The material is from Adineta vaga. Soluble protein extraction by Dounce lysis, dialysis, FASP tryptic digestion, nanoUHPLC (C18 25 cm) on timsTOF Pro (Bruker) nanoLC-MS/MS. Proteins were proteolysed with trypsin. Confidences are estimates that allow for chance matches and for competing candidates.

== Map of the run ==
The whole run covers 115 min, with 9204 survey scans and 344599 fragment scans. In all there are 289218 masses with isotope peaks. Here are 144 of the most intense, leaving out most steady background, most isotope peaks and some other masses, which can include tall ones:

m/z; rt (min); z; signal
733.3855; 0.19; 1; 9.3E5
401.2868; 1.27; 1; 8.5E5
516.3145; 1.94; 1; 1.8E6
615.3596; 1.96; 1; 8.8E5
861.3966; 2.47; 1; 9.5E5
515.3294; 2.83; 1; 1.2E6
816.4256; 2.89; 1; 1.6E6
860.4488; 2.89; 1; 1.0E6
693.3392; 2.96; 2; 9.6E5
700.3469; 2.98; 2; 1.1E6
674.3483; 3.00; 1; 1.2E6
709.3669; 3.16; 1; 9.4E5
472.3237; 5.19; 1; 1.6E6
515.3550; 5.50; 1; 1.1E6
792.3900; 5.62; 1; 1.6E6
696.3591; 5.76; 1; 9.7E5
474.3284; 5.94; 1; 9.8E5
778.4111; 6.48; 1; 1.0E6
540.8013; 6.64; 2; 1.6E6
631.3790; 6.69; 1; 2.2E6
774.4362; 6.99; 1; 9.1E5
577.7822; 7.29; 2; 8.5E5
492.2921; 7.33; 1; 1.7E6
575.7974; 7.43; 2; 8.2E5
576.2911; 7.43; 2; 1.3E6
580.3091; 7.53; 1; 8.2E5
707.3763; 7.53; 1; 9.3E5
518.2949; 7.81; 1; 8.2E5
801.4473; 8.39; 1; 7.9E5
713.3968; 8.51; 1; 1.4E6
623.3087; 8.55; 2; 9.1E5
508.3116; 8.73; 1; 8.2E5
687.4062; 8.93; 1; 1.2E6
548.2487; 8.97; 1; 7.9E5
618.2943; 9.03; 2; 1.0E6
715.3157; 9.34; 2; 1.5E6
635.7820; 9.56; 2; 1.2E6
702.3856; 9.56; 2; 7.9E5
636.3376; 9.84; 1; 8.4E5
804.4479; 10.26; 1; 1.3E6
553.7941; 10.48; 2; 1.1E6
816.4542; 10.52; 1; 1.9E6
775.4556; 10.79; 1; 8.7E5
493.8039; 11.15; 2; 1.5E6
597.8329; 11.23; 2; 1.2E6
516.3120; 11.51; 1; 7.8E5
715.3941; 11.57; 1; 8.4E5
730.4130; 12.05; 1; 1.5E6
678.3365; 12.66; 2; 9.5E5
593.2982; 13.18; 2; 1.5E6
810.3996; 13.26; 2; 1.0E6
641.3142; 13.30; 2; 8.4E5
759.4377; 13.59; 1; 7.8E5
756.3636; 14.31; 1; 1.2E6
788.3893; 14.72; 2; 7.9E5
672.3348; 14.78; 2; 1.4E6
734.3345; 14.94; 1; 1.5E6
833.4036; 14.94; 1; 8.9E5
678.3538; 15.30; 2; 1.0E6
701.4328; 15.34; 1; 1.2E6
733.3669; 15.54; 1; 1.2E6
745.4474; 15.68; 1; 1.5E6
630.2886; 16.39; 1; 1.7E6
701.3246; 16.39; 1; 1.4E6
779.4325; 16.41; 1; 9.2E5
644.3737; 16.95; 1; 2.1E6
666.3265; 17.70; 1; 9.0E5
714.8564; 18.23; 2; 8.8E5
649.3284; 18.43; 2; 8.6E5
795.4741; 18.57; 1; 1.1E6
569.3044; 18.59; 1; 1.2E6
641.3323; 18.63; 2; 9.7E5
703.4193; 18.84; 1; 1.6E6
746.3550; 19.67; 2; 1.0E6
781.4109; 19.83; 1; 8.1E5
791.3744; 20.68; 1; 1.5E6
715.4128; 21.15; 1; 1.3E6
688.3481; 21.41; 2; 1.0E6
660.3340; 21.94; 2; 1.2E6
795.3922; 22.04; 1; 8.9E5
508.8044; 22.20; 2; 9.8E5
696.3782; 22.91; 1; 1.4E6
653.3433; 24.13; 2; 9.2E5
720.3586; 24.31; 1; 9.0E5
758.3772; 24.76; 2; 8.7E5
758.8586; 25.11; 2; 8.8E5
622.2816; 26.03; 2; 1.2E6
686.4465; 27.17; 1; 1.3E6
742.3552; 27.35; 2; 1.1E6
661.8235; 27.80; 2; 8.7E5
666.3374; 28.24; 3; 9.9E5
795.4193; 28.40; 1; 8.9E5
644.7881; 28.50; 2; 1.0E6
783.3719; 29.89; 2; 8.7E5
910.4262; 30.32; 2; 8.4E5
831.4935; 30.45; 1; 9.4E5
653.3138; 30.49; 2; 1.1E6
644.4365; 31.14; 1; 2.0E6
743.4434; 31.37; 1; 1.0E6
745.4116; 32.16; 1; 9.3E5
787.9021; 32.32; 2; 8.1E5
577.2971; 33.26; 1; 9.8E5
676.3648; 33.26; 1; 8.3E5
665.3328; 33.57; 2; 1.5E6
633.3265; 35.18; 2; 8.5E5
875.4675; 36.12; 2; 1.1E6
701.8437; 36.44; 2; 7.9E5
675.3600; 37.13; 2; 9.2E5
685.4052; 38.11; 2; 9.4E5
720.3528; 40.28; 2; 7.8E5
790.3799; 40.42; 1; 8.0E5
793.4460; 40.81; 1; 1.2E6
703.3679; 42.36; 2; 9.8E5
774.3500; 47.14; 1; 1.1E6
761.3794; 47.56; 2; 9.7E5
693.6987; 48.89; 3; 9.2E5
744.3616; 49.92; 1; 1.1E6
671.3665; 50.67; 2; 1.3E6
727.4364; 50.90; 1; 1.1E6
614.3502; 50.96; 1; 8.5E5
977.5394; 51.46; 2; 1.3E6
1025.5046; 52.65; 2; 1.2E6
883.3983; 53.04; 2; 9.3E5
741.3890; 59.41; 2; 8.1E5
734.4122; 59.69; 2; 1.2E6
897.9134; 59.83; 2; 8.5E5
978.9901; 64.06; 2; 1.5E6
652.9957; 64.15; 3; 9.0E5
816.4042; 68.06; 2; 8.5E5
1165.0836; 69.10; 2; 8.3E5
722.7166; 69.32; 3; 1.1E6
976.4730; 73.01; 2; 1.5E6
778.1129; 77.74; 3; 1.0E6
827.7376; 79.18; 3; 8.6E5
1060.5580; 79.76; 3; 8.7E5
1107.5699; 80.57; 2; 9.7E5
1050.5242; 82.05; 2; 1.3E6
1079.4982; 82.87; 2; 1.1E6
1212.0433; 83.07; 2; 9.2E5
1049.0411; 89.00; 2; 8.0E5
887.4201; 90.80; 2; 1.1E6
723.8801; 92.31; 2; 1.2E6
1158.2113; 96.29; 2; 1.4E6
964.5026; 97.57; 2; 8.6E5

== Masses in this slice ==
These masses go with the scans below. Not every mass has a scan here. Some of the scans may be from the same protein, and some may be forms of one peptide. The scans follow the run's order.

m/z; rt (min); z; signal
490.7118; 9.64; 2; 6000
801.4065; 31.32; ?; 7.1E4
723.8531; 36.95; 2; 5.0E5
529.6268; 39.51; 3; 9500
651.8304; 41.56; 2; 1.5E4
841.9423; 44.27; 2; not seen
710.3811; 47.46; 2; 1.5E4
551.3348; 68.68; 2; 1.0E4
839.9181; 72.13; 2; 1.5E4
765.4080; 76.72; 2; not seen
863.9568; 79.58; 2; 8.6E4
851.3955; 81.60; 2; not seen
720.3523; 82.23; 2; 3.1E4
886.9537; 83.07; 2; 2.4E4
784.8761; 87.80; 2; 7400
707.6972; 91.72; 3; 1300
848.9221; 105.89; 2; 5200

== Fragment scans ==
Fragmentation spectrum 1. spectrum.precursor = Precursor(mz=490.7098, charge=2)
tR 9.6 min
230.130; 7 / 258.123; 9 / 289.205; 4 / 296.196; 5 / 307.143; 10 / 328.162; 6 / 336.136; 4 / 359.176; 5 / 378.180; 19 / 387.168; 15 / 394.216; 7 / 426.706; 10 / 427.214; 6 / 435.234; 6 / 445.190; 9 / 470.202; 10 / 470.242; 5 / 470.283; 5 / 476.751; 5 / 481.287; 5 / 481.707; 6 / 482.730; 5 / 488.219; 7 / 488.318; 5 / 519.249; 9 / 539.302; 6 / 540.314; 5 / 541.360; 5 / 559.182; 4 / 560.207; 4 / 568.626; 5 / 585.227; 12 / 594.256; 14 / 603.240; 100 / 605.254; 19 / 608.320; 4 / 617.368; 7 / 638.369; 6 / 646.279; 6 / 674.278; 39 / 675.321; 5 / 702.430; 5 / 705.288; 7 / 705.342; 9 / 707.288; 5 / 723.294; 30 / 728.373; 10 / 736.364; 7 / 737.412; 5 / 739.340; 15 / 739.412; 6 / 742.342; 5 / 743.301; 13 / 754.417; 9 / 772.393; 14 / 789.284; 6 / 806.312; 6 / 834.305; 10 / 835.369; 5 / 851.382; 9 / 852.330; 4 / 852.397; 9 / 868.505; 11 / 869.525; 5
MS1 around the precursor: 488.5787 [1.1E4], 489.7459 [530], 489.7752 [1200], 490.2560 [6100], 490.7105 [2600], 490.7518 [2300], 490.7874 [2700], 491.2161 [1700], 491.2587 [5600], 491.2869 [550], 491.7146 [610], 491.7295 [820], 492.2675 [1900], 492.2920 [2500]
Proposed peptide: QFE[-18.0106]TDAC[+57.0215]K
Estimated probability: 40%
Source protein: Calcineurin-like phosphoesterase domain-containing protein (OXD698_LOCUS19851, A0A819D0M9, Adineta steineri), if the peptide is right
Peak identities:
m/z 258.123: b2-18
m/z 307.143: y2
m/z 378.180: y3
m/z 387.168: b3
m/z 470.202: b4-18
m/z 481.707: prec-18^2
m/z 488.219: b4
m/z 585.227: b5-18
m/z 594.256: y5
m/z 603.240: b5
m/z 646.279: a6
m/z 674.278: b6
m/z 705.288: y6
m/z 806.312: a7
m/z 834.305: b7

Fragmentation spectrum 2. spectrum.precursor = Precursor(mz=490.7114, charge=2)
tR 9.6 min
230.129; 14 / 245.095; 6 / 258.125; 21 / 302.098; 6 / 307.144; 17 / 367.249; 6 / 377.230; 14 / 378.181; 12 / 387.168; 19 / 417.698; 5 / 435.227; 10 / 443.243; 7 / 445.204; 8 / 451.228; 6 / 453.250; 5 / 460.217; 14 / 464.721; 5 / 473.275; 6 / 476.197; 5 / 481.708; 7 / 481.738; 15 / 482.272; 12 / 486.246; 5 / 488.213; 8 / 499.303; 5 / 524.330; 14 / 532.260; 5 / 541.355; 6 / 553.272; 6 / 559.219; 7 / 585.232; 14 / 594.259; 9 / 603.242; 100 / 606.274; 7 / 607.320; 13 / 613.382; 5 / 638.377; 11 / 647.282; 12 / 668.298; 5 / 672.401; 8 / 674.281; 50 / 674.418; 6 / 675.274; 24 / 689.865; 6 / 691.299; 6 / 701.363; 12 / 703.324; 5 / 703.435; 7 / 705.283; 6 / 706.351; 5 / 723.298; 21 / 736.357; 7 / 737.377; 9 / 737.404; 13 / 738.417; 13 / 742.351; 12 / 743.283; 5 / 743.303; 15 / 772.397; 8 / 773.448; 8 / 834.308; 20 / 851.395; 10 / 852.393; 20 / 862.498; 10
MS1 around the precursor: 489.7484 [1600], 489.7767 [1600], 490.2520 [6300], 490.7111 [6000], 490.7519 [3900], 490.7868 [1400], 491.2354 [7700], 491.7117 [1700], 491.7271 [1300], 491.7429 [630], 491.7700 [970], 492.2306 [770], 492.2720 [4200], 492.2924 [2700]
Proposed peptide: QFE[-18.0106]TDAC[+57.0215]K
Estimated probability: 40%
Could also be: QFET[-18.0106]DAC[+57.0215]K, 5%
The doubt is over which residue is modified.
Source protein: Calcineurin-like phosphoesterase domain-containing protein (OXD698_LOCUS19851, A0A819D0M9, Adineta steineri), if the peptide is right
Peak identities (first sequence):
m/z 258.125: b2-18
m/z 307.144: y2
m/z 378.181: y3
m/z 387.168: b3
m/z 460.217: a4
m/z 481.708: prec-18^2
m/z 488.213: b4
m/z 585.232: b5-18
m/z 594.259: y5
m/z 603.242: b5
m/z 674.281: b6
m/z 705.283: y6
m/z 834.308: b7

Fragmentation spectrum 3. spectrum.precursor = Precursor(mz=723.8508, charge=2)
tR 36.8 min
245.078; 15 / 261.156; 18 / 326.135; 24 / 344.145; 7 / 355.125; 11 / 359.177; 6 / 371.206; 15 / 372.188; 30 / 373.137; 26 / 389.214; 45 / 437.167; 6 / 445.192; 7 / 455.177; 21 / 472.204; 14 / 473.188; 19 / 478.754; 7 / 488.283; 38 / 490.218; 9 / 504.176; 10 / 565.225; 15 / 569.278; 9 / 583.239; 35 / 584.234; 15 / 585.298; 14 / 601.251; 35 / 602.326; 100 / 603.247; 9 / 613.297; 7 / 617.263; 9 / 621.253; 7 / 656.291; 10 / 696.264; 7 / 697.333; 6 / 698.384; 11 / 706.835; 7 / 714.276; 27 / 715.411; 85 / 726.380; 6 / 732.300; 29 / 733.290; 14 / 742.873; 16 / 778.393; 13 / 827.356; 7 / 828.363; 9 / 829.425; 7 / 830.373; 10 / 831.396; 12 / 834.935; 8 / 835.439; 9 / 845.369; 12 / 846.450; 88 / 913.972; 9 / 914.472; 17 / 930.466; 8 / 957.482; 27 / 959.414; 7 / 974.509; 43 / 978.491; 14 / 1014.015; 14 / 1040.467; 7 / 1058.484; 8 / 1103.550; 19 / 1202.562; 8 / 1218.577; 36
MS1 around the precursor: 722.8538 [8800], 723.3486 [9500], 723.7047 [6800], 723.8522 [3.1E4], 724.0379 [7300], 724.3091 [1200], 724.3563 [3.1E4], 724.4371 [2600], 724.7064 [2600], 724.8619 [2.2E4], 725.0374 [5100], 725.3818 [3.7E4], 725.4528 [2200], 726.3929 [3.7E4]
Proposed peptide: EVDEQMLNVQNK
Estimated probability: 99%
Source protein: Tubulin beta chain (VCS650_LOCUS13484, A0A814F3S2, Adineta steineri)
Peak identities:
m/z 245.078: DE internal
m/z 261.156: y2
m/z 326.135: b3-18
m/z 344.145: b3
m/z 355.125: DEQ-18 internal
m/z 359.177: MLN internal
m/z 371.206: y3-18
m/z 372.188: y3-17
m/z 373.137: DEQ internal
m/z 389.214: y3
m/z 445.192: a4
m/z 455.177: b4-18
m/z 472.204: VDEQ internal
m/z 473.188: b4
m/z 488.283: y4
m/z 504.176: DEQM internal
m/z 583.239: b5-18
m/z 585.298: y5-17
m/z 601.251: b5
m/z 602.326: y5
m/z 698.384: y6-17
m/z 714.276: b6-18
m/z 715.411: y6
m/z 827.356: b7-18
m/z 829.425: y7-17
m/z 845.369: b7
m/z 846.450: y7
m/z 957.482: y8-17
m/z 959.414: b8
m/z 974.509: y8
m/z 1040.467: b9-18
m/z 1058.484: b9
m/z 1103.550: y9
m/z 1218.577: y10

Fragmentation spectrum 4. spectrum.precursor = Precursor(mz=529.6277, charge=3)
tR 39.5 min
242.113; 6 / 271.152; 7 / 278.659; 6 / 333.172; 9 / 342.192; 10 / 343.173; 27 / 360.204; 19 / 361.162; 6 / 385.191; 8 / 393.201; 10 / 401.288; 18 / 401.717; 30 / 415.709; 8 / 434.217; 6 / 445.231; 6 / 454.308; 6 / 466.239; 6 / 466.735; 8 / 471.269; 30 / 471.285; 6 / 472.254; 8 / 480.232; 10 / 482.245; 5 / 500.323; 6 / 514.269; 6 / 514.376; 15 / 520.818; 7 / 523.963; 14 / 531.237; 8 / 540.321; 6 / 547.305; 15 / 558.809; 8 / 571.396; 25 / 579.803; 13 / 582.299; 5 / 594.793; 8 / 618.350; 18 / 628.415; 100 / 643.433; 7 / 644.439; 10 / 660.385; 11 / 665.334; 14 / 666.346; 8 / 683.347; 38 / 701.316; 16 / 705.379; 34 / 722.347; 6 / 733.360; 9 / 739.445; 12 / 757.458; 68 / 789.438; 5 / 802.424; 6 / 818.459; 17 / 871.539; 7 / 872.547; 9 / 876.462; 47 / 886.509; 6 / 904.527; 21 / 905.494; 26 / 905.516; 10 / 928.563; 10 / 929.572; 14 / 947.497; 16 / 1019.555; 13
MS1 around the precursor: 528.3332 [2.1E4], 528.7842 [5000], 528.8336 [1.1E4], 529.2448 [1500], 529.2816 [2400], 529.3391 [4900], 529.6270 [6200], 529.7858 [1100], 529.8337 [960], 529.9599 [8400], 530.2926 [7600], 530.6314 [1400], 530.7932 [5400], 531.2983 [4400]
Proposed peptide: RGEKPDFEGGLIIR
Estimated probability: 99%
Source protein: Chloride channel protein (XAT740_LOCUS28530, A0A815D7F0, Adineta ricciae)
Peak identities:
m/z 333.172: b6-18^2
m/z 343.173: b3
m/z 401.288: y3
m/z 415.709: b7^2
m/z 471.269: b4
m/z 480.232: b8^2
m/z 514.376: y4
m/z 558.809: y10^2
m/z 571.396: y5
m/z 628.415: y6
m/z 665.334: b6-18
m/z 683.347: b6
m/z 739.445: y7-18
m/z 757.458: y7
m/z 886.509: y8-18
m/z 904.527: y8
m/z 1019.555: y9

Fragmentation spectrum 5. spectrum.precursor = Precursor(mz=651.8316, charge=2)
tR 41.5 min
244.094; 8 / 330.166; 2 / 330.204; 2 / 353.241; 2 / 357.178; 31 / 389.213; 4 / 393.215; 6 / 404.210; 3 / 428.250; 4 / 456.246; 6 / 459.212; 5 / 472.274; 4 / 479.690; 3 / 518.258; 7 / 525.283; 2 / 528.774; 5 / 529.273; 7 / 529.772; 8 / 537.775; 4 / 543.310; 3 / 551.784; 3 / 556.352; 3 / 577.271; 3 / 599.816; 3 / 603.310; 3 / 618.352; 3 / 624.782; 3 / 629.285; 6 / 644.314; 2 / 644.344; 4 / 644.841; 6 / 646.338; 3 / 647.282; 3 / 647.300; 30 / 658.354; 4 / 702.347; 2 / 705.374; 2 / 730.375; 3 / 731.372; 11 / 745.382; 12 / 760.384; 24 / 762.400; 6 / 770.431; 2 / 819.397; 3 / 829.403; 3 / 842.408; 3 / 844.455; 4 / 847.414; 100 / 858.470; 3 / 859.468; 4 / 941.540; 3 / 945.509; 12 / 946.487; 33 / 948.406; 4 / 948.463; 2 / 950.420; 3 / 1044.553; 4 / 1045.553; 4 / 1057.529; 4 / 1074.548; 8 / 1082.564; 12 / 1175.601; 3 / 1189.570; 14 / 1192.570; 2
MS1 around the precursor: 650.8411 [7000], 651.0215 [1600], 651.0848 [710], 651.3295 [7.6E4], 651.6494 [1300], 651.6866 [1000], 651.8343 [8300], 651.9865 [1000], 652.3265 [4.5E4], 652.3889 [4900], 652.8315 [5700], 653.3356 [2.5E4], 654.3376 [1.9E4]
Proposed peptide: IDQVSIEEVDR
Estimated probability: 99%
Source protein: Chloride channel protein (XAT740_LOCUS28530, A0A815D7F0, Adineta ricciae)
Peak identities:
m/z 244.094: DQ internal
m/z 330.166: SIE internal
m/z 357.178: b3
m/z 389.213: y3
m/z 428.250: a4
m/z 456.246: b4
m/z 459.212: SIEE internal
m/z 518.258: y4
m/z 528.774: y9-18^2
m/z 537.775: y9^2
m/z 629.285: y5-18
m/z 647.300: y5
m/z 760.384: y6
m/z 829.403: y7-18
m/z 847.414: y7
m/z 946.487: y8
m/z 1074.548: y9
m/z 1189.570: y10

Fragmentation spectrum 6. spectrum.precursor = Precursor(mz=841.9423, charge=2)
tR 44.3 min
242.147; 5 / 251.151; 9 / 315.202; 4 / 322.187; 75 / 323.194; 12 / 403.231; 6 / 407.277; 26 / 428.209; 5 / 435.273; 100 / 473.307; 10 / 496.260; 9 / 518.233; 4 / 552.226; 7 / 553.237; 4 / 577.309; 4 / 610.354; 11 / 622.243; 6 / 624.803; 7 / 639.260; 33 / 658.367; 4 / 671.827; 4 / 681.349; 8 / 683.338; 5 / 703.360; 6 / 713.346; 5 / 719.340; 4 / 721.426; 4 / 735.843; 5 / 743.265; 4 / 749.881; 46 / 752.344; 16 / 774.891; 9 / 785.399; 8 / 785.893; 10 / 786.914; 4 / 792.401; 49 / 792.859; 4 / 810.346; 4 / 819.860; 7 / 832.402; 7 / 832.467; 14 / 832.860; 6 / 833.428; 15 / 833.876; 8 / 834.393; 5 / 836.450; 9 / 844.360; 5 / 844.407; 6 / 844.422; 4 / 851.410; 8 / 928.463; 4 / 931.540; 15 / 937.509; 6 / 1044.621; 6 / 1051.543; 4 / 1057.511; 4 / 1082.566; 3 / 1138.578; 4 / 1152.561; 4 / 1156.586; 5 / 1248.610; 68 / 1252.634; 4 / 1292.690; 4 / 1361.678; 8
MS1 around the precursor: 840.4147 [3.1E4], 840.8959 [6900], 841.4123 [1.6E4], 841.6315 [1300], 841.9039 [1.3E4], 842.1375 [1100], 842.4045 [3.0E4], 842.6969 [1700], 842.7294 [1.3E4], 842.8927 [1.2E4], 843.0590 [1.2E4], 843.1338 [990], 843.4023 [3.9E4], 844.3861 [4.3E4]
Proposed peptide: LAHLPNSVVISC[+57.0215]NMK
Estimated probability: 99%
Source protein: Chloride channel protein (XAT740_LOCUS28530, A0A815D7F0, Adineta ricciae)
Peak identities:
m/z 251.151: HL internal
m/z 322.187: b3
m/z 407.277: a4
m/z 435.273: b4
m/z 552.226: y4
m/z 610.354: PNSVVI internal
m/z 624.803: y11^2
m/z 639.260: y5
m/z 681.349: y12^2
m/z 703.360: b13^2
m/z 749.881: y13^2
m/z 752.344: y6
m/z 785.399: y14^2
m/z 785.893: y14^2 M+1
m/z 832.467: b8
m/z 833.428: prec-17^2
m/z 834.393: y7-17
m/z 851.410: y7
m/z 931.540: b9
m/z 1044.621: b10
m/z 1248.610: y11
m/z 1361.678: y12

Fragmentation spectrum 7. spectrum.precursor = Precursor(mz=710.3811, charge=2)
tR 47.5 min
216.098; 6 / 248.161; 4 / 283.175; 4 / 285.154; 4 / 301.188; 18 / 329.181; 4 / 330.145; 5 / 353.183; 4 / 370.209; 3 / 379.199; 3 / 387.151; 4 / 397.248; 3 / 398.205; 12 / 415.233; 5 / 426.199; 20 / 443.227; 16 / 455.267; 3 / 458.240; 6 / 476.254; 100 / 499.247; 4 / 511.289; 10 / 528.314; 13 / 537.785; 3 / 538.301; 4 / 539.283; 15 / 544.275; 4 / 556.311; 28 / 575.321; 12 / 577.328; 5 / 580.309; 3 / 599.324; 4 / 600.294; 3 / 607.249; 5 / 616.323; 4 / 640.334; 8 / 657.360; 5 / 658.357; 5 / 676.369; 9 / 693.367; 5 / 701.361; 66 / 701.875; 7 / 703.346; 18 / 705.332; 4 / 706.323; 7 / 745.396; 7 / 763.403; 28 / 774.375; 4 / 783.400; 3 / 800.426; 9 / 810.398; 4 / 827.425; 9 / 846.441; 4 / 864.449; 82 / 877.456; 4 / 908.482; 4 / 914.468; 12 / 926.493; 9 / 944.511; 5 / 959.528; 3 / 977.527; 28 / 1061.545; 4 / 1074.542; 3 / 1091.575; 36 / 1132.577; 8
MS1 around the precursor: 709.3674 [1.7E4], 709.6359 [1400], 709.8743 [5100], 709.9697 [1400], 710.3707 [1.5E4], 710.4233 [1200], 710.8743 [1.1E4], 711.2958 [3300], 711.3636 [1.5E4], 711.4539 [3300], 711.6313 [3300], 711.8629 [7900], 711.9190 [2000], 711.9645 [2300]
Proposed peptide: TGGINITSTVPMTK
Estimated probability: 99%
Source protein: Chloride channel protein (XAT740_LOCUS28530, A0A815D7F0, Adineta ricciae)
Peak identities:
m/z 216.098: b3
m/z 248.161: y2
m/z 285.154: GIN internal
m/z 301.188: a4
m/z 329.181: b4
m/z 330.145: PMT internal
m/z 379.199: y3
m/z 415.233: a5
m/z 426.199: b5-17
m/z 443.227: b5
m/z 458.240: y4-18
m/z 476.254: y4
m/z 528.314: a6
m/z 537.785: y10-17^2
m/z 538.301: b6-18
m/z 539.283: b6-17
m/z 556.311: b6
m/z 575.321: y5
m/z 640.334: b7-17
m/z 657.360: b7
m/z 658.357: y6-18
m/z 676.369: y6
m/z 745.396: y7-18
m/z 763.403: y7
m/z 827.425: b9-18
m/z 846.441: y8-18
m/z 864.449: y8
m/z 926.493: b10-18
m/z 944.511: b10
m/z 959.528: y9-18
m/z 977.527: y9
m/z 1074.542: y10-17
m/z 1091.575: y10

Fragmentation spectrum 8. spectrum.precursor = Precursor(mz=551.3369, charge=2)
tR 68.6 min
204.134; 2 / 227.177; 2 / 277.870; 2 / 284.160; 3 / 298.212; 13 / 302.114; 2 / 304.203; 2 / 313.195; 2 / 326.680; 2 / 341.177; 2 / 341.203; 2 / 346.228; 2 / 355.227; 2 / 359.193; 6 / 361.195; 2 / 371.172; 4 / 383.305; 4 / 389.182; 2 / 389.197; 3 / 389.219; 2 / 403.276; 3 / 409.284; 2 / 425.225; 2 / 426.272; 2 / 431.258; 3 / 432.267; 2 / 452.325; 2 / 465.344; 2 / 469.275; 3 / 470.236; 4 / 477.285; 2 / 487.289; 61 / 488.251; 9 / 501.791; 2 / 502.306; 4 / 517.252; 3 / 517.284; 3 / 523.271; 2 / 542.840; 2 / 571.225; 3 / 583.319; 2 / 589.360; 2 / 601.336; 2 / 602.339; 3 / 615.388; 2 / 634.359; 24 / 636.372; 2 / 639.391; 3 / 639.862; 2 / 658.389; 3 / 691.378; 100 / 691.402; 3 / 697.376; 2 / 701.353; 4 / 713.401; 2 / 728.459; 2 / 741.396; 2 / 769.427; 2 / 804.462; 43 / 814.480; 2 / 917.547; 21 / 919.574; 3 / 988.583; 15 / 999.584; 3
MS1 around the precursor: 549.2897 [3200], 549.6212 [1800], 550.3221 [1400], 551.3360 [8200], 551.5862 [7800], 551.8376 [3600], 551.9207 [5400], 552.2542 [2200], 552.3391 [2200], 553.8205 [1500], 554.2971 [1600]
Proposed peptide: IALIGFPSVGK
Estimated probability: 99%
Source protein: a variant or close relative of Chloride channel protein (XAT740_LOCUS28530, A0A815D7F0, Adineta ricciae)
Peak identities:
m/z 204.134: y2
m/z 227.177: LI internal
m/z 284.160: PSV internal
m/z 298.212: b3
m/z 389.182: GFPS internal
m/z 469.275: y5-18
m/z 487.289: y5
m/z 615.388: b6
m/z 634.359: y6
m/z 691.378: y7
m/z 804.462: y8
m/z 917.547: y9
m/z 988.583: y10

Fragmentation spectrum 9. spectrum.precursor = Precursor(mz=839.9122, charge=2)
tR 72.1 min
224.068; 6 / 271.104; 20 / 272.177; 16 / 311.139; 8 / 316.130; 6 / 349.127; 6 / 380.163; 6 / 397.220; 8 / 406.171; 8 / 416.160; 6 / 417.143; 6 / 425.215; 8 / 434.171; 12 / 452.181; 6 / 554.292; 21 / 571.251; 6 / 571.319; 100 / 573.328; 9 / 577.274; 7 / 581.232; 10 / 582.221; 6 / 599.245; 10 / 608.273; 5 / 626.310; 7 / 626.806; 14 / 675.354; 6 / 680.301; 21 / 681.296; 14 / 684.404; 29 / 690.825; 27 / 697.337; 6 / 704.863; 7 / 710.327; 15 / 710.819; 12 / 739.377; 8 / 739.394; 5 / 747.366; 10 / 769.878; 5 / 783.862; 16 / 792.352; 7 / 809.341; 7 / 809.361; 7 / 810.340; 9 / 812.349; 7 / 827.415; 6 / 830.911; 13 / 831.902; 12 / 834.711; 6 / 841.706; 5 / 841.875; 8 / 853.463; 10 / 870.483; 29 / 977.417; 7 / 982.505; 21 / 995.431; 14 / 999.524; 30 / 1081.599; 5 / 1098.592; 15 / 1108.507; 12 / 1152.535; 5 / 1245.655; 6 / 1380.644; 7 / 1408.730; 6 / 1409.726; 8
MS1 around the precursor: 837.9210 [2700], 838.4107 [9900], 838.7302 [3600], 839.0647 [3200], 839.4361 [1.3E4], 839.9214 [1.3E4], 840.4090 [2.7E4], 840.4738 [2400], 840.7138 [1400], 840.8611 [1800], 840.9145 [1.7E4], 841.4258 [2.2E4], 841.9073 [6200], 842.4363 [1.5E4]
Proposed peptide: NSS[-18.0106]YFVEWIPNNVK
Estimated probability: 65%
Could also be: NS[-18.0106]SYFVEWIPNNVK, 25%
The doubt is over which residue is modified.
Source protein: Tubulin beta chain (VCS650_LOCUS13484, A0A814F3S2, Adineta steineri)
Peak identities (first sequence):
m/z 271.104: b3
m/z 311.139: YF internal
m/z 316.130: EW internal
m/z 380.163: S[-18.0106]YF internal
m/z 397.220: WIP internal
m/z 406.171: a4
m/z 416.160: b4-18
m/z 417.143: b4-17
m/z 425.215: PNNV internal
m/z 434.171: b4
m/z 554.292: y5-17
m/z 571.319: y5
m/z 581.232: b5
m/z 680.301: b6
m/z 684.404: y6
m/z 704.863: y11^2
m/z 739.377: y12^2
m/z 809.341: b7
m/z 830.911: prec-18^2
m/z 853.463: y7-17
m/z 870.483: y7
m/z 977.417: b8-18
m/z 982.505: y8-17
m/z 995.431: b8
m/z 999.524: y8
m/z 1098.592: y9
m/z 1108.507: b9
m/z 1245.655: y10
m/z 1408.730: y11
m/z 1409.726: y11 M+1

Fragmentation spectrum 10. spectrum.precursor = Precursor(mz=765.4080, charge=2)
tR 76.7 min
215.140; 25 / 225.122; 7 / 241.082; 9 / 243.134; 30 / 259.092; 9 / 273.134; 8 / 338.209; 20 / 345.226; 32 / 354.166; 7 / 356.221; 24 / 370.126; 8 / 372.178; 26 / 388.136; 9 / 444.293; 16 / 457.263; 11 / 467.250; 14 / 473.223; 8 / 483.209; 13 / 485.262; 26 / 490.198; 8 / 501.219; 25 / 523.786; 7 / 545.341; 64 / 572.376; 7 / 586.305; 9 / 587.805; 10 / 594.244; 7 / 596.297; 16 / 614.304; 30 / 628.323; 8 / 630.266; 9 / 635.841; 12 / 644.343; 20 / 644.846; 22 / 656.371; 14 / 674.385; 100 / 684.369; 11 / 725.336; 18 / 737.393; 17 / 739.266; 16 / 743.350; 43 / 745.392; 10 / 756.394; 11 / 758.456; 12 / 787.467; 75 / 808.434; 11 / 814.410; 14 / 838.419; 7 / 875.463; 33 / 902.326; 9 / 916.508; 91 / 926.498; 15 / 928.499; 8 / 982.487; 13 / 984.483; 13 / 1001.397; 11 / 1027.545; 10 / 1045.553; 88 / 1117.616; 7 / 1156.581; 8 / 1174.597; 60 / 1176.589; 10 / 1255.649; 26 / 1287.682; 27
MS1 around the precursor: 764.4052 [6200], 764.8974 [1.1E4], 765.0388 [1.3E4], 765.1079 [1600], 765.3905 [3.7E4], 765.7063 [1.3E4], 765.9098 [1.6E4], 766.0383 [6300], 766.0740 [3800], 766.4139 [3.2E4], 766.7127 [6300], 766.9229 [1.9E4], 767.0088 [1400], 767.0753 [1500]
Proposed peptide: unidentified

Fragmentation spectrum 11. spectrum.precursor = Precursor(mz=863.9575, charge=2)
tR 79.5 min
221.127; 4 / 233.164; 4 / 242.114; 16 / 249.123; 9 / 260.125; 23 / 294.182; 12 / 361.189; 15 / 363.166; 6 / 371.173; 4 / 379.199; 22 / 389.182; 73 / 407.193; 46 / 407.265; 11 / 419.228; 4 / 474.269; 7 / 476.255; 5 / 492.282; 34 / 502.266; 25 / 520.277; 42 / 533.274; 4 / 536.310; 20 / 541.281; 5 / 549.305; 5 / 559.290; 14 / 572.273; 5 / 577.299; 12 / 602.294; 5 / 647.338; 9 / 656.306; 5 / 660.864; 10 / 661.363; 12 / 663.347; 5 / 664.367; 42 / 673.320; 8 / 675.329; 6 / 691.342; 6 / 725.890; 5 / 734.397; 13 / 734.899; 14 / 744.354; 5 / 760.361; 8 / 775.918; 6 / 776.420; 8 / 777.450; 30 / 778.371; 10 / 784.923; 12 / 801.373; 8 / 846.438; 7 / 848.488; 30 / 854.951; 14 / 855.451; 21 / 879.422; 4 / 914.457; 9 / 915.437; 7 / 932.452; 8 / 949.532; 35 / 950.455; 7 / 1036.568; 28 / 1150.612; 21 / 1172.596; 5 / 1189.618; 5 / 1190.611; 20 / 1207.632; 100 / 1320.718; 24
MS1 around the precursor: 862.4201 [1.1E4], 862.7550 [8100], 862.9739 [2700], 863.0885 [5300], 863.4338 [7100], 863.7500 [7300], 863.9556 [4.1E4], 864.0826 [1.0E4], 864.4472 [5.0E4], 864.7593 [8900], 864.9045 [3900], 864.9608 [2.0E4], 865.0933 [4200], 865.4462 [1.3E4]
Proposed peptide: SATFIGNSTAIQELFK
Estimated probability: 99%
Source protein: Tubulin beta chain (VCS650_LOCUS13484, A0A814F3S2, Adineta steineri)
Peak identities:
m/z 221.127: TF-28 internal
m/z 242.114: b3-18
m/z 249.123: TF internal
m/z 260.125: b3
m/z 294.182: y2
m/z 379.199: a4
m/z 389.182: b4-18
m/z 407.193: b4
m/z 407.265: y3
m/z 419.228: TFIG internal
m/z 492.282: a5
m/z 502.266: b5-18
m/z 520.277: b5
m/z 536.310: y4
m/z 549.305: a6
m/z 559.290: b6-18
m/z 577.299: b6
m/z 647.338: y5-17
m/z 660.864: y12^2
m/z 661.363: y12^2 M+1
m/z 663.347: a7
m/z 664.367: y5
m/z 691.342: b7
m/z 725.890: y13-17^2
m/z 734.397: y13^2
m/z 734.899: y13^2 M+1
m/z 760.361: b8-18
m/z 775.918: y14-18^2
m/z 776.420: y14-18^2 M+1
m/z 777.450: y6
m/z 778.371: b8
m/z 784.923: y14^2
m/z 848.488: y7
m/z 854.951: prec-18^2
m/z 855.451: prec-18^2 M+1
m/z 879.422: b9
m/z 932.452: b10-18
m/z 949.532: y8
m/z 950.455: b10
m/z 1036.568: y9
m/z 1150.612: y10
m/z 1189.618: y11-18
m/z 1190.611: y11-17
m/z 1207.632: y11
m/z 1320.718: y12

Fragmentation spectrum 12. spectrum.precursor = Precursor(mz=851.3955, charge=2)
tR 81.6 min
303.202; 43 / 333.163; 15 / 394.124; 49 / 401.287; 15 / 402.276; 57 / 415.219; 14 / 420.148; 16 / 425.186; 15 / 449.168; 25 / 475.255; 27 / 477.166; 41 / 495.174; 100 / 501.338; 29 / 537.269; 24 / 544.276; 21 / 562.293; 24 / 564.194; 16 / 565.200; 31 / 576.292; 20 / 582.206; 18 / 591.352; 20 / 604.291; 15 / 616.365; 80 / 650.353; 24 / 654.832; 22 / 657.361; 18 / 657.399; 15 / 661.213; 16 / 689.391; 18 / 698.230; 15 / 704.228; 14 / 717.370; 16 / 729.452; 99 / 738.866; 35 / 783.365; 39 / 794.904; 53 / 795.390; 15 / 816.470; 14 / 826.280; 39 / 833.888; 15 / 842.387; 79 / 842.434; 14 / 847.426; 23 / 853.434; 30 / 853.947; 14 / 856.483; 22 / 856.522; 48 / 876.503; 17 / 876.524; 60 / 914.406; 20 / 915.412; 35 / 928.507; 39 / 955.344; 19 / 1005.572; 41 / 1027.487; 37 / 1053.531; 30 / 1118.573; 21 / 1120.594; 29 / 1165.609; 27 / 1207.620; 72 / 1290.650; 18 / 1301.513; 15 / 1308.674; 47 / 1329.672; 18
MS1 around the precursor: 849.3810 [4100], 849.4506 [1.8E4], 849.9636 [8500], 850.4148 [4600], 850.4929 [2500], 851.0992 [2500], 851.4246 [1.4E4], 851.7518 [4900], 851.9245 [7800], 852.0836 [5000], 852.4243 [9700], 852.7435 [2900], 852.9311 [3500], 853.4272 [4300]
Proposed peptide: DDYTSDEFIDVVVGK
Estimated probability: 99%
Source protein: Chloride channel protein (XAT740_LOCUS28530, A0A815D7F0, Adineta ricciae)
Peak identities:
m/z 303.202: y3
m/z 394.124: b3
m/z 402.276: y4
m/z 475.255: FIDV internal
m/z 477.166: b4-18
m/z 495.174: b4
m/z 501.338: y5
m/z 564.194: b5-18
m/z 582.206: b5
m/z 616.365: y6
m/z 654.832: y12^2
m/z 729.452: y7
m/z 826.280: b7
m/z 842.387: prec-18^2
m/z 876.524: y8
m/z 955.344: b8-18
m/z 1005.572: y9
m/z 1120.594: y10
m/z 1207.620: y11
m/z 1290.650: y12-18
m/z 1308.674: y12

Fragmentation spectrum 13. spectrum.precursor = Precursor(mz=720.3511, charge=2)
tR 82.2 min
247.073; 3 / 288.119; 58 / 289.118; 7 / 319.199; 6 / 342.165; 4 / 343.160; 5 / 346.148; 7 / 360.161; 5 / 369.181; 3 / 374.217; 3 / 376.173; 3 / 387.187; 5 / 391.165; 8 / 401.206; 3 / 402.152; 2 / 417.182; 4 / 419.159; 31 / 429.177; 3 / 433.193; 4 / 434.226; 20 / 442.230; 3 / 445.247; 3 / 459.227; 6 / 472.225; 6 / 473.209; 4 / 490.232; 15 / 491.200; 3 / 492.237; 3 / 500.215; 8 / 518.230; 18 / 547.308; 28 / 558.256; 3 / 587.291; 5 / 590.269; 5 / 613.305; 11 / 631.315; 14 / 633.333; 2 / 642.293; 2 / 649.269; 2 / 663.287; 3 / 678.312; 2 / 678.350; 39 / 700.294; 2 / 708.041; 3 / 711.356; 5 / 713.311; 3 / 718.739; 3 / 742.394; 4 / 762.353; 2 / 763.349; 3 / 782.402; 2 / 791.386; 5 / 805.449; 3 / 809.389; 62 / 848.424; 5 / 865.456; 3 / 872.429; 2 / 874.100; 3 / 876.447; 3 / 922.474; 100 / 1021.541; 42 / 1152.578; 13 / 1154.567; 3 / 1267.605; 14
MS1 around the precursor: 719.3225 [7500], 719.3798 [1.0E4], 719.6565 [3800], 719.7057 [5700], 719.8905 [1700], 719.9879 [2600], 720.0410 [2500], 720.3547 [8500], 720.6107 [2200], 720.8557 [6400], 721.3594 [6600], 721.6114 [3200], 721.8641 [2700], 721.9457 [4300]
Proposed peptide: TADMVLMMLDATK
Estimated probability: 99%
Source protein: Chloride channel protein (XAT740_LOCUS28530, A0A815D7F0, Adineta ricciae)
Peak identities:
m/z 247.073: DM internal
m/z 288.119: b3
m/z 319.199: y3
m/z 360.161: MLD internal
m/z 376.173: LMM internal
m/z 391.165: a4
m/z 401.206: LDAT internal
m/z 417.182: ADMV internal
m/z 419.159: b4
m/z 434.226: y4
m/z 459.227: DMVL internal
m/z 490.232: a5
m/z 491.200: MMLD internal
m/z 500.215: b5-18
m/z 518.230: b5
m/z 547.308: y5
m/z 613.305: b6-18
m/z 631.315: b6
m/z 678.350: y6
m/z 762.353: b7
m/z 791.386: y7-18
m/z 809.389: y7
m/z 922.474: y8
m/z 1021.541: y9
m/z 1152.578: y10
m/z 1267.605: y11

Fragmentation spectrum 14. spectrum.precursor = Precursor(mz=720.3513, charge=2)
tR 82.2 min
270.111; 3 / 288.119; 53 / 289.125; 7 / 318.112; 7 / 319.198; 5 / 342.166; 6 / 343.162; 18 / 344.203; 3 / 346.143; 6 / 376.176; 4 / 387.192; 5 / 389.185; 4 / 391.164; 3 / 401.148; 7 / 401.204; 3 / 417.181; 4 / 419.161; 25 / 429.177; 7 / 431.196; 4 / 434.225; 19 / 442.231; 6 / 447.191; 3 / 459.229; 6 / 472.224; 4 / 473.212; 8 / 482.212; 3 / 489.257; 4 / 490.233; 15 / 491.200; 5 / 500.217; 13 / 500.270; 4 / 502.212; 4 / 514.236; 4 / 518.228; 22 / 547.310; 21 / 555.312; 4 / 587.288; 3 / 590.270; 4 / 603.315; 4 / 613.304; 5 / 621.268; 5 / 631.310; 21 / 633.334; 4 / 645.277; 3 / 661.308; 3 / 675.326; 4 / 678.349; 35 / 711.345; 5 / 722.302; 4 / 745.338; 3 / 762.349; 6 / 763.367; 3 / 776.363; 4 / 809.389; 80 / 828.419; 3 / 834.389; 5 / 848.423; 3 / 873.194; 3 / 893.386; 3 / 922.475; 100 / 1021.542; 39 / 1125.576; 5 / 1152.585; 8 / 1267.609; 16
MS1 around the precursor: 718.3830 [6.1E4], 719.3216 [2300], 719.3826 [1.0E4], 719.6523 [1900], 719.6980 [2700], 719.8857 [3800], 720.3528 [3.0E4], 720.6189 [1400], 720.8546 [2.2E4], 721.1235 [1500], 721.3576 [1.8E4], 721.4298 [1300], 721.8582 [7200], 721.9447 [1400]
The same precursor as scan 13 and at about the same time. Recurring here: that scan's y4, y5, y6, y7, y8, y9, y10 and y11.
Proposed peptide: TADMVLMMLDATK
Estimated probability: 99%
Source protein: Chloride channel protein (XAT740_LOCUS28530, A0A815D7F0, Adineta ricciae)
Peak identities:
m/z 270.111: b3-18
m/z 288.119: b3
m/z 318.112: ADM internal
m/z 319.198: y3
m/z 344.203: MVL internal
m/z 346.143: DMV internal
m/z 391.164: a4
m/z 401.148: b4-18
m/z 401.204: LDAT internal
m/z 417.181: ADMV internal
m/z 419.161: b4
m/z 431.196: MLDA internal
m/z 434.225: y4
m/z 459.229: DMVL internal
m/z 489.257: LMML internal
m/z 490.233: a5
m/z 491.200: MMLD internal
m/z 500.217: b5-18
m/z 518.228: b5
m/z 547.310: y5
m/z 603.315: a6
m/z 613.304: b6-18
m/z 631.310: b6
m/z 661.308: y12-17^2
m/z 678.349: y6
m/z 711.345: prec-18^2
m/z 762.349: b7
m/z 809.389: y7
m/z 893.386: b8
m/z 922.475: y8
m/z 1021.542: y9
m/z 1152.585: y10
m/z 1267.609: y11

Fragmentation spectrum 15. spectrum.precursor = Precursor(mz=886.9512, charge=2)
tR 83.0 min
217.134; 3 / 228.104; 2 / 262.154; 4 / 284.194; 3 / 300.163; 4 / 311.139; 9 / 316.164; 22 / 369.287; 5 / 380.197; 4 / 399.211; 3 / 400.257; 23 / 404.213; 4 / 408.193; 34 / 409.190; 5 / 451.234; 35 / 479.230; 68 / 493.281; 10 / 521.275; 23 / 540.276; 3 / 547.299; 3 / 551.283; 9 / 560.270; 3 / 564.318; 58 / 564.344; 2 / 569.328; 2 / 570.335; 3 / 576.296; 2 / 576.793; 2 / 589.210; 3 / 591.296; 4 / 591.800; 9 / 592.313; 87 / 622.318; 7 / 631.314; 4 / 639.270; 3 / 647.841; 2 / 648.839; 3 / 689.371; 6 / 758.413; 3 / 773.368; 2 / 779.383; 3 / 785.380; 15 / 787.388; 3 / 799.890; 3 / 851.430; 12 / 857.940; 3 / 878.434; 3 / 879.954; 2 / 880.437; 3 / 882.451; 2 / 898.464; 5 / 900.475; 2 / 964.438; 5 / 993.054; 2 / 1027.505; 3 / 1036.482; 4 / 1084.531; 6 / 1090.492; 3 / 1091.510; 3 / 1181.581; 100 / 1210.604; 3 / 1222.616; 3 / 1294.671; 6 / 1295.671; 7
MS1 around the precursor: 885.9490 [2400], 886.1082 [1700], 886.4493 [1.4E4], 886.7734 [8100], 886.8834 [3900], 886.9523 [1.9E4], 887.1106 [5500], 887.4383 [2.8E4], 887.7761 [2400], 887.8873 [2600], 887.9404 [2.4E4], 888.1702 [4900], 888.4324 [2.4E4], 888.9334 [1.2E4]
Proposed peptide: APFYIPGEIYAFGEAK
Estimated probability: 99%
Source protein: Calcineurin-like phosphoesterase domain-containing protein (OXD698_LOCUS19851, A0A819D0M9, Adineta steineri)
Peak identities:
m/z 311.139: FY internal
m/z 316.164: b3
m/z 404.213: y4
m/z 408.193: PFY internal
m/z 451.234: a4
m/z 479.230: b4
m/z 521.275: PFYI internal
m/z 551.283: y5
m/z 560.270: PGEIY internal
m/z 564.318: a5
m/z 591.296: y11^2
m/z 592.313: b5
m/z 622.318: y6
m/z 647.841: y12^2
m/z 689.371: b6
m/z 785.380: y7
m/z 851.430: y15^2
m/z 878.434: prec-17^2
m/z 898.464: y8
m/z 1027.505: y9
m/z 1084.531: y10
m/z 1181.581: y11
m/z 1222.616: b11
m/z 1294.671: y12
m/z 1295.671: y12 M+1

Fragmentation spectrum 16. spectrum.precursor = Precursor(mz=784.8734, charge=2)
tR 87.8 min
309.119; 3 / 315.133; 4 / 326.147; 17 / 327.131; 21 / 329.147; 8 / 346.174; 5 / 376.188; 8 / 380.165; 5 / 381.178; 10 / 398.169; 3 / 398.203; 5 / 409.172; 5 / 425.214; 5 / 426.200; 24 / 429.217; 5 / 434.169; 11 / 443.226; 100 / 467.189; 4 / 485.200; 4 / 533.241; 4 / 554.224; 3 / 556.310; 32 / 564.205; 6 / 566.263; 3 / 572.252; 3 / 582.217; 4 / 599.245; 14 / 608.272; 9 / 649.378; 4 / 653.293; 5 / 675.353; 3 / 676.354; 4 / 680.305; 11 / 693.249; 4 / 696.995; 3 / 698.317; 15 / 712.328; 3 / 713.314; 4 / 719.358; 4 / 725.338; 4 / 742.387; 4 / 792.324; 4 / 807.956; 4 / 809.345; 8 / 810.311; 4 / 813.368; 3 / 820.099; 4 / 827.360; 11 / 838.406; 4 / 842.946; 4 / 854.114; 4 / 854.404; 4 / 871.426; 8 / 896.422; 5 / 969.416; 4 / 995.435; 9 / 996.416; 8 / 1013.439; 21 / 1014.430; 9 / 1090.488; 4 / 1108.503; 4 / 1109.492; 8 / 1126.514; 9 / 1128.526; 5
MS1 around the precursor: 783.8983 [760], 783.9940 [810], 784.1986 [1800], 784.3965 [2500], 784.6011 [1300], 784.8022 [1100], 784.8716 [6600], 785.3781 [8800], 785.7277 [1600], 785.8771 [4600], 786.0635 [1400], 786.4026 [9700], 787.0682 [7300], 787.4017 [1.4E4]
Proposed peptide: NSSYFVEWIPNNV
Estimated probability: 99%
Source protein: Tubulin beta chain (VCS650_LOCUS13484, A0A814F3S2, Adineta steineri)
Peak identities:
m/z 326.147: PNN internal
m/z 329.147: y3-17
m/z 346.174: y3
m/z 376.188: FVE internal
m/z 398.169: SYF internal
m/z 425.214: y4-18
m/z 426.200: y4-17
m/z 429.217: EWI internal
m/z 434.169: b4-18
m/z 443.226: y4
m/z 485.200: SSYF internal
m/z 556.310: y5
m/z 582.217: b5-17
m/z 599.245: b5
m/z 680.305: b6-18
m/z 698.317: b6
m/z 742.387: y6
m/z 809.345: b7-18
m/z 827.360: b7
m/z 854.404: y7-17
m/z 871.426: y7
m/z 995.435: b8-18
m/z 996.416: b8-17
m/z 1013.439: b8
m/z 1108.503: b9-18
m/z 1109.492: b9-17
m/z 1126.514: b9

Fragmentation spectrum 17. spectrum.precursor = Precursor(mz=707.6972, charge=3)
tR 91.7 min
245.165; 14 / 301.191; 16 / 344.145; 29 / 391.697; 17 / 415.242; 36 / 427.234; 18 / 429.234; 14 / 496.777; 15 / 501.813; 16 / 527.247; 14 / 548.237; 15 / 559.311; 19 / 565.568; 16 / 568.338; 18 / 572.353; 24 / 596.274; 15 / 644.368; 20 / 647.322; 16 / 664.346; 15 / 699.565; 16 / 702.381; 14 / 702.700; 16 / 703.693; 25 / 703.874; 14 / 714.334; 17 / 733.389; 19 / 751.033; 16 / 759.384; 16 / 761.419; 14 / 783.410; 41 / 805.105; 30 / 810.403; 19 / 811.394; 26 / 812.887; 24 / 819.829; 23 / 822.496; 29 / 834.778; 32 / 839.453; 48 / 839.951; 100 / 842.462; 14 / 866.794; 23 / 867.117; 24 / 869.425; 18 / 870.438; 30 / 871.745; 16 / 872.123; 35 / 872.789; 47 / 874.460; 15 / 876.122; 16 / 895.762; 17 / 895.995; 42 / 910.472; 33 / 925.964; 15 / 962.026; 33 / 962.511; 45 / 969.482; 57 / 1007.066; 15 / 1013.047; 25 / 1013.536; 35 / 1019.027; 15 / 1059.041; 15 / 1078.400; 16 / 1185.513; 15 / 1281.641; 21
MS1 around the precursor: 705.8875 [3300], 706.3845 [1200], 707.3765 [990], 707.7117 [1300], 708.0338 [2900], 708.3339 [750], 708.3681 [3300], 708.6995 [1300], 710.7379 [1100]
Proposed peptide: unidentified

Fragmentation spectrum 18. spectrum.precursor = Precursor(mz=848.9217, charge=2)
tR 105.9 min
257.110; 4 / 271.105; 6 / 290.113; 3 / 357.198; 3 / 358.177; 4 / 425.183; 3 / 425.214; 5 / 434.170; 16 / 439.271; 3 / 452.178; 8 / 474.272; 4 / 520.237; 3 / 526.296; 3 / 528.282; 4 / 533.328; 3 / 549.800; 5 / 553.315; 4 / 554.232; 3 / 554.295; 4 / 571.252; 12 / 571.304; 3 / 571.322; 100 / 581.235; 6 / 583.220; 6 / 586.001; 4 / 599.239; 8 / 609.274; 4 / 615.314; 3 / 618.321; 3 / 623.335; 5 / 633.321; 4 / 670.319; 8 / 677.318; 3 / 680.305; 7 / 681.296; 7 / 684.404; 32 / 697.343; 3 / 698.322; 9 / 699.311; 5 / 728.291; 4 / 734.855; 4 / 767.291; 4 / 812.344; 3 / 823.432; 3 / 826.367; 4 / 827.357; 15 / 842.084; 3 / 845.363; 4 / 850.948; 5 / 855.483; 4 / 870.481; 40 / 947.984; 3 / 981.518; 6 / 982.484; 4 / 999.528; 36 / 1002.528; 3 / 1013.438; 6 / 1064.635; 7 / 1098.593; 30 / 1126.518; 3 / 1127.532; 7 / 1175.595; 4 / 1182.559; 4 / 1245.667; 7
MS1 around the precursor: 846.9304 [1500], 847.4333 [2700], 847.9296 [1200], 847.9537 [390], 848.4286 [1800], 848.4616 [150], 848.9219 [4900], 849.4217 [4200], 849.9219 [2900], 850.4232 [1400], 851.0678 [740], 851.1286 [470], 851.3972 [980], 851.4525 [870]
Compared with scan 16, the neutral mass is about 128.10 Da heavier. The peaks in common include that scan's b5, b6, b7, b8 and b9. Moved by the same mass: that scan's y3 to 474.272 (y4 here), y4 to 571.322 (y5 here), y5 to 684.404 (y6 here), y6 to 870.481 (y7 here), y7 to 999.528 (y8 here).
Proposed peptide: NSSYFVEWIPNNVK
Estimated probability: 99%
Source protein: Tubulin beta chain (VCS650_LOCUS13484, A0A814F3S2, Adineta steineri)
Peak identities:
m/z 271.105: b3-18
m/z 425.214: PNNV internal
m/z 434.170: b4-18
m/z 452.178: b4
m/z 474.272: y4
m/z 528.282: VEWI internal
m/z 549.800: y9^2
m/z 554.295: y5-17
m/z 571.252: a5
m/z 571.322: y5
m/z 581.235: b5-18
m/z 599.239: b5
m/z 623.335: y10^2
m/z 670.319: a6
m/z 680.305: b6-18
m/z 681.296: b6-17
m/z 684.404: y6
m/z 698.322: b6
m/z 827.357: b7
m/z 870.481: y7
m/z 981.518: y8-18
m/z 999.528: y8
m/z 1013.438: b8
m/z 1098.593: y9
m/z 1126.518: b9
m/z 1245.667: y10

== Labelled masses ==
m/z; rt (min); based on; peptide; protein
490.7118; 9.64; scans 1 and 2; QFE[-18.0106]TDAC[+57.0215]K (only a guess); Calcineurin-like phosphoesterase domain-containing protein (A0A819D0M9), if the peptide is right
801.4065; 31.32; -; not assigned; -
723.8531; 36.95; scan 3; EVDEQMLNVQNK; Tubulin beta chain (A0A814F3S2)
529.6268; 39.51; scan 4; RGEKPDFEGGLIIR; Chloride channel protein (A0A815D7F0)
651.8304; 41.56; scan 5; IDQVSIEEVDR; Chloride channel protein (A0A815D7F0)
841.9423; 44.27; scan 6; LAHLPNSVVISC[+57.0215]NMK; Chloride channel protein (A0A815D7F0)
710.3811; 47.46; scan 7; TGGINITSTVPMTK; Chloride channel protein (A0A815D7F0)
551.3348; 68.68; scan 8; IALIGFPSVGK; a variant or close relative of Chloride channel protein (A0A815D7F0)
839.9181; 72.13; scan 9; NSS[-18.0106]YFVEWIPNNVK (site uncertain); Tubulin beta chain (A0A814F3S2)
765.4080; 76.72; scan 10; not assigned; -
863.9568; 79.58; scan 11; SATFIGNSTAIQELFK; Tubulin beta chain (A0A814F3S2)
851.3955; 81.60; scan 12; DDYTSDEFIDVVVGK; Chloride channel protein (A0A815D7F0)
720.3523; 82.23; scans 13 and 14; TADMVLMMLDATK; Chloride channel protein (A0A815D7F0)
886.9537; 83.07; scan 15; APFYIPGEIYAFGEAK; Calcineurin-like phosphoesterase domain-containing protein (A0A819D0M9)
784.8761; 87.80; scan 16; NSSYFVEWIPNNV; Tubulin beta chain (A0A814F3S2)
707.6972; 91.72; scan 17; not assigned; -
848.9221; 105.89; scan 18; NSSYFVEWIPNNVK; Tubulin beta chain (A0A814F3S2)

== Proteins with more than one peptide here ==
- Scans 3, 9, 11, 16 and 18: 4 peptides of Tubulin beta chain (VCS650_LOCUS13484, A0A814F3S2, Adineta steineri). These scans cover residues 325-350 and 364-379 of its 445 residues.
- Scans 4, 5, 6, 7, 8, 12, 13 and 14: 7 peptides of Chloride channel protein (XAT740_LOCUS28530, A0A815D7F0, Adineta ricciae) or of its close relatives.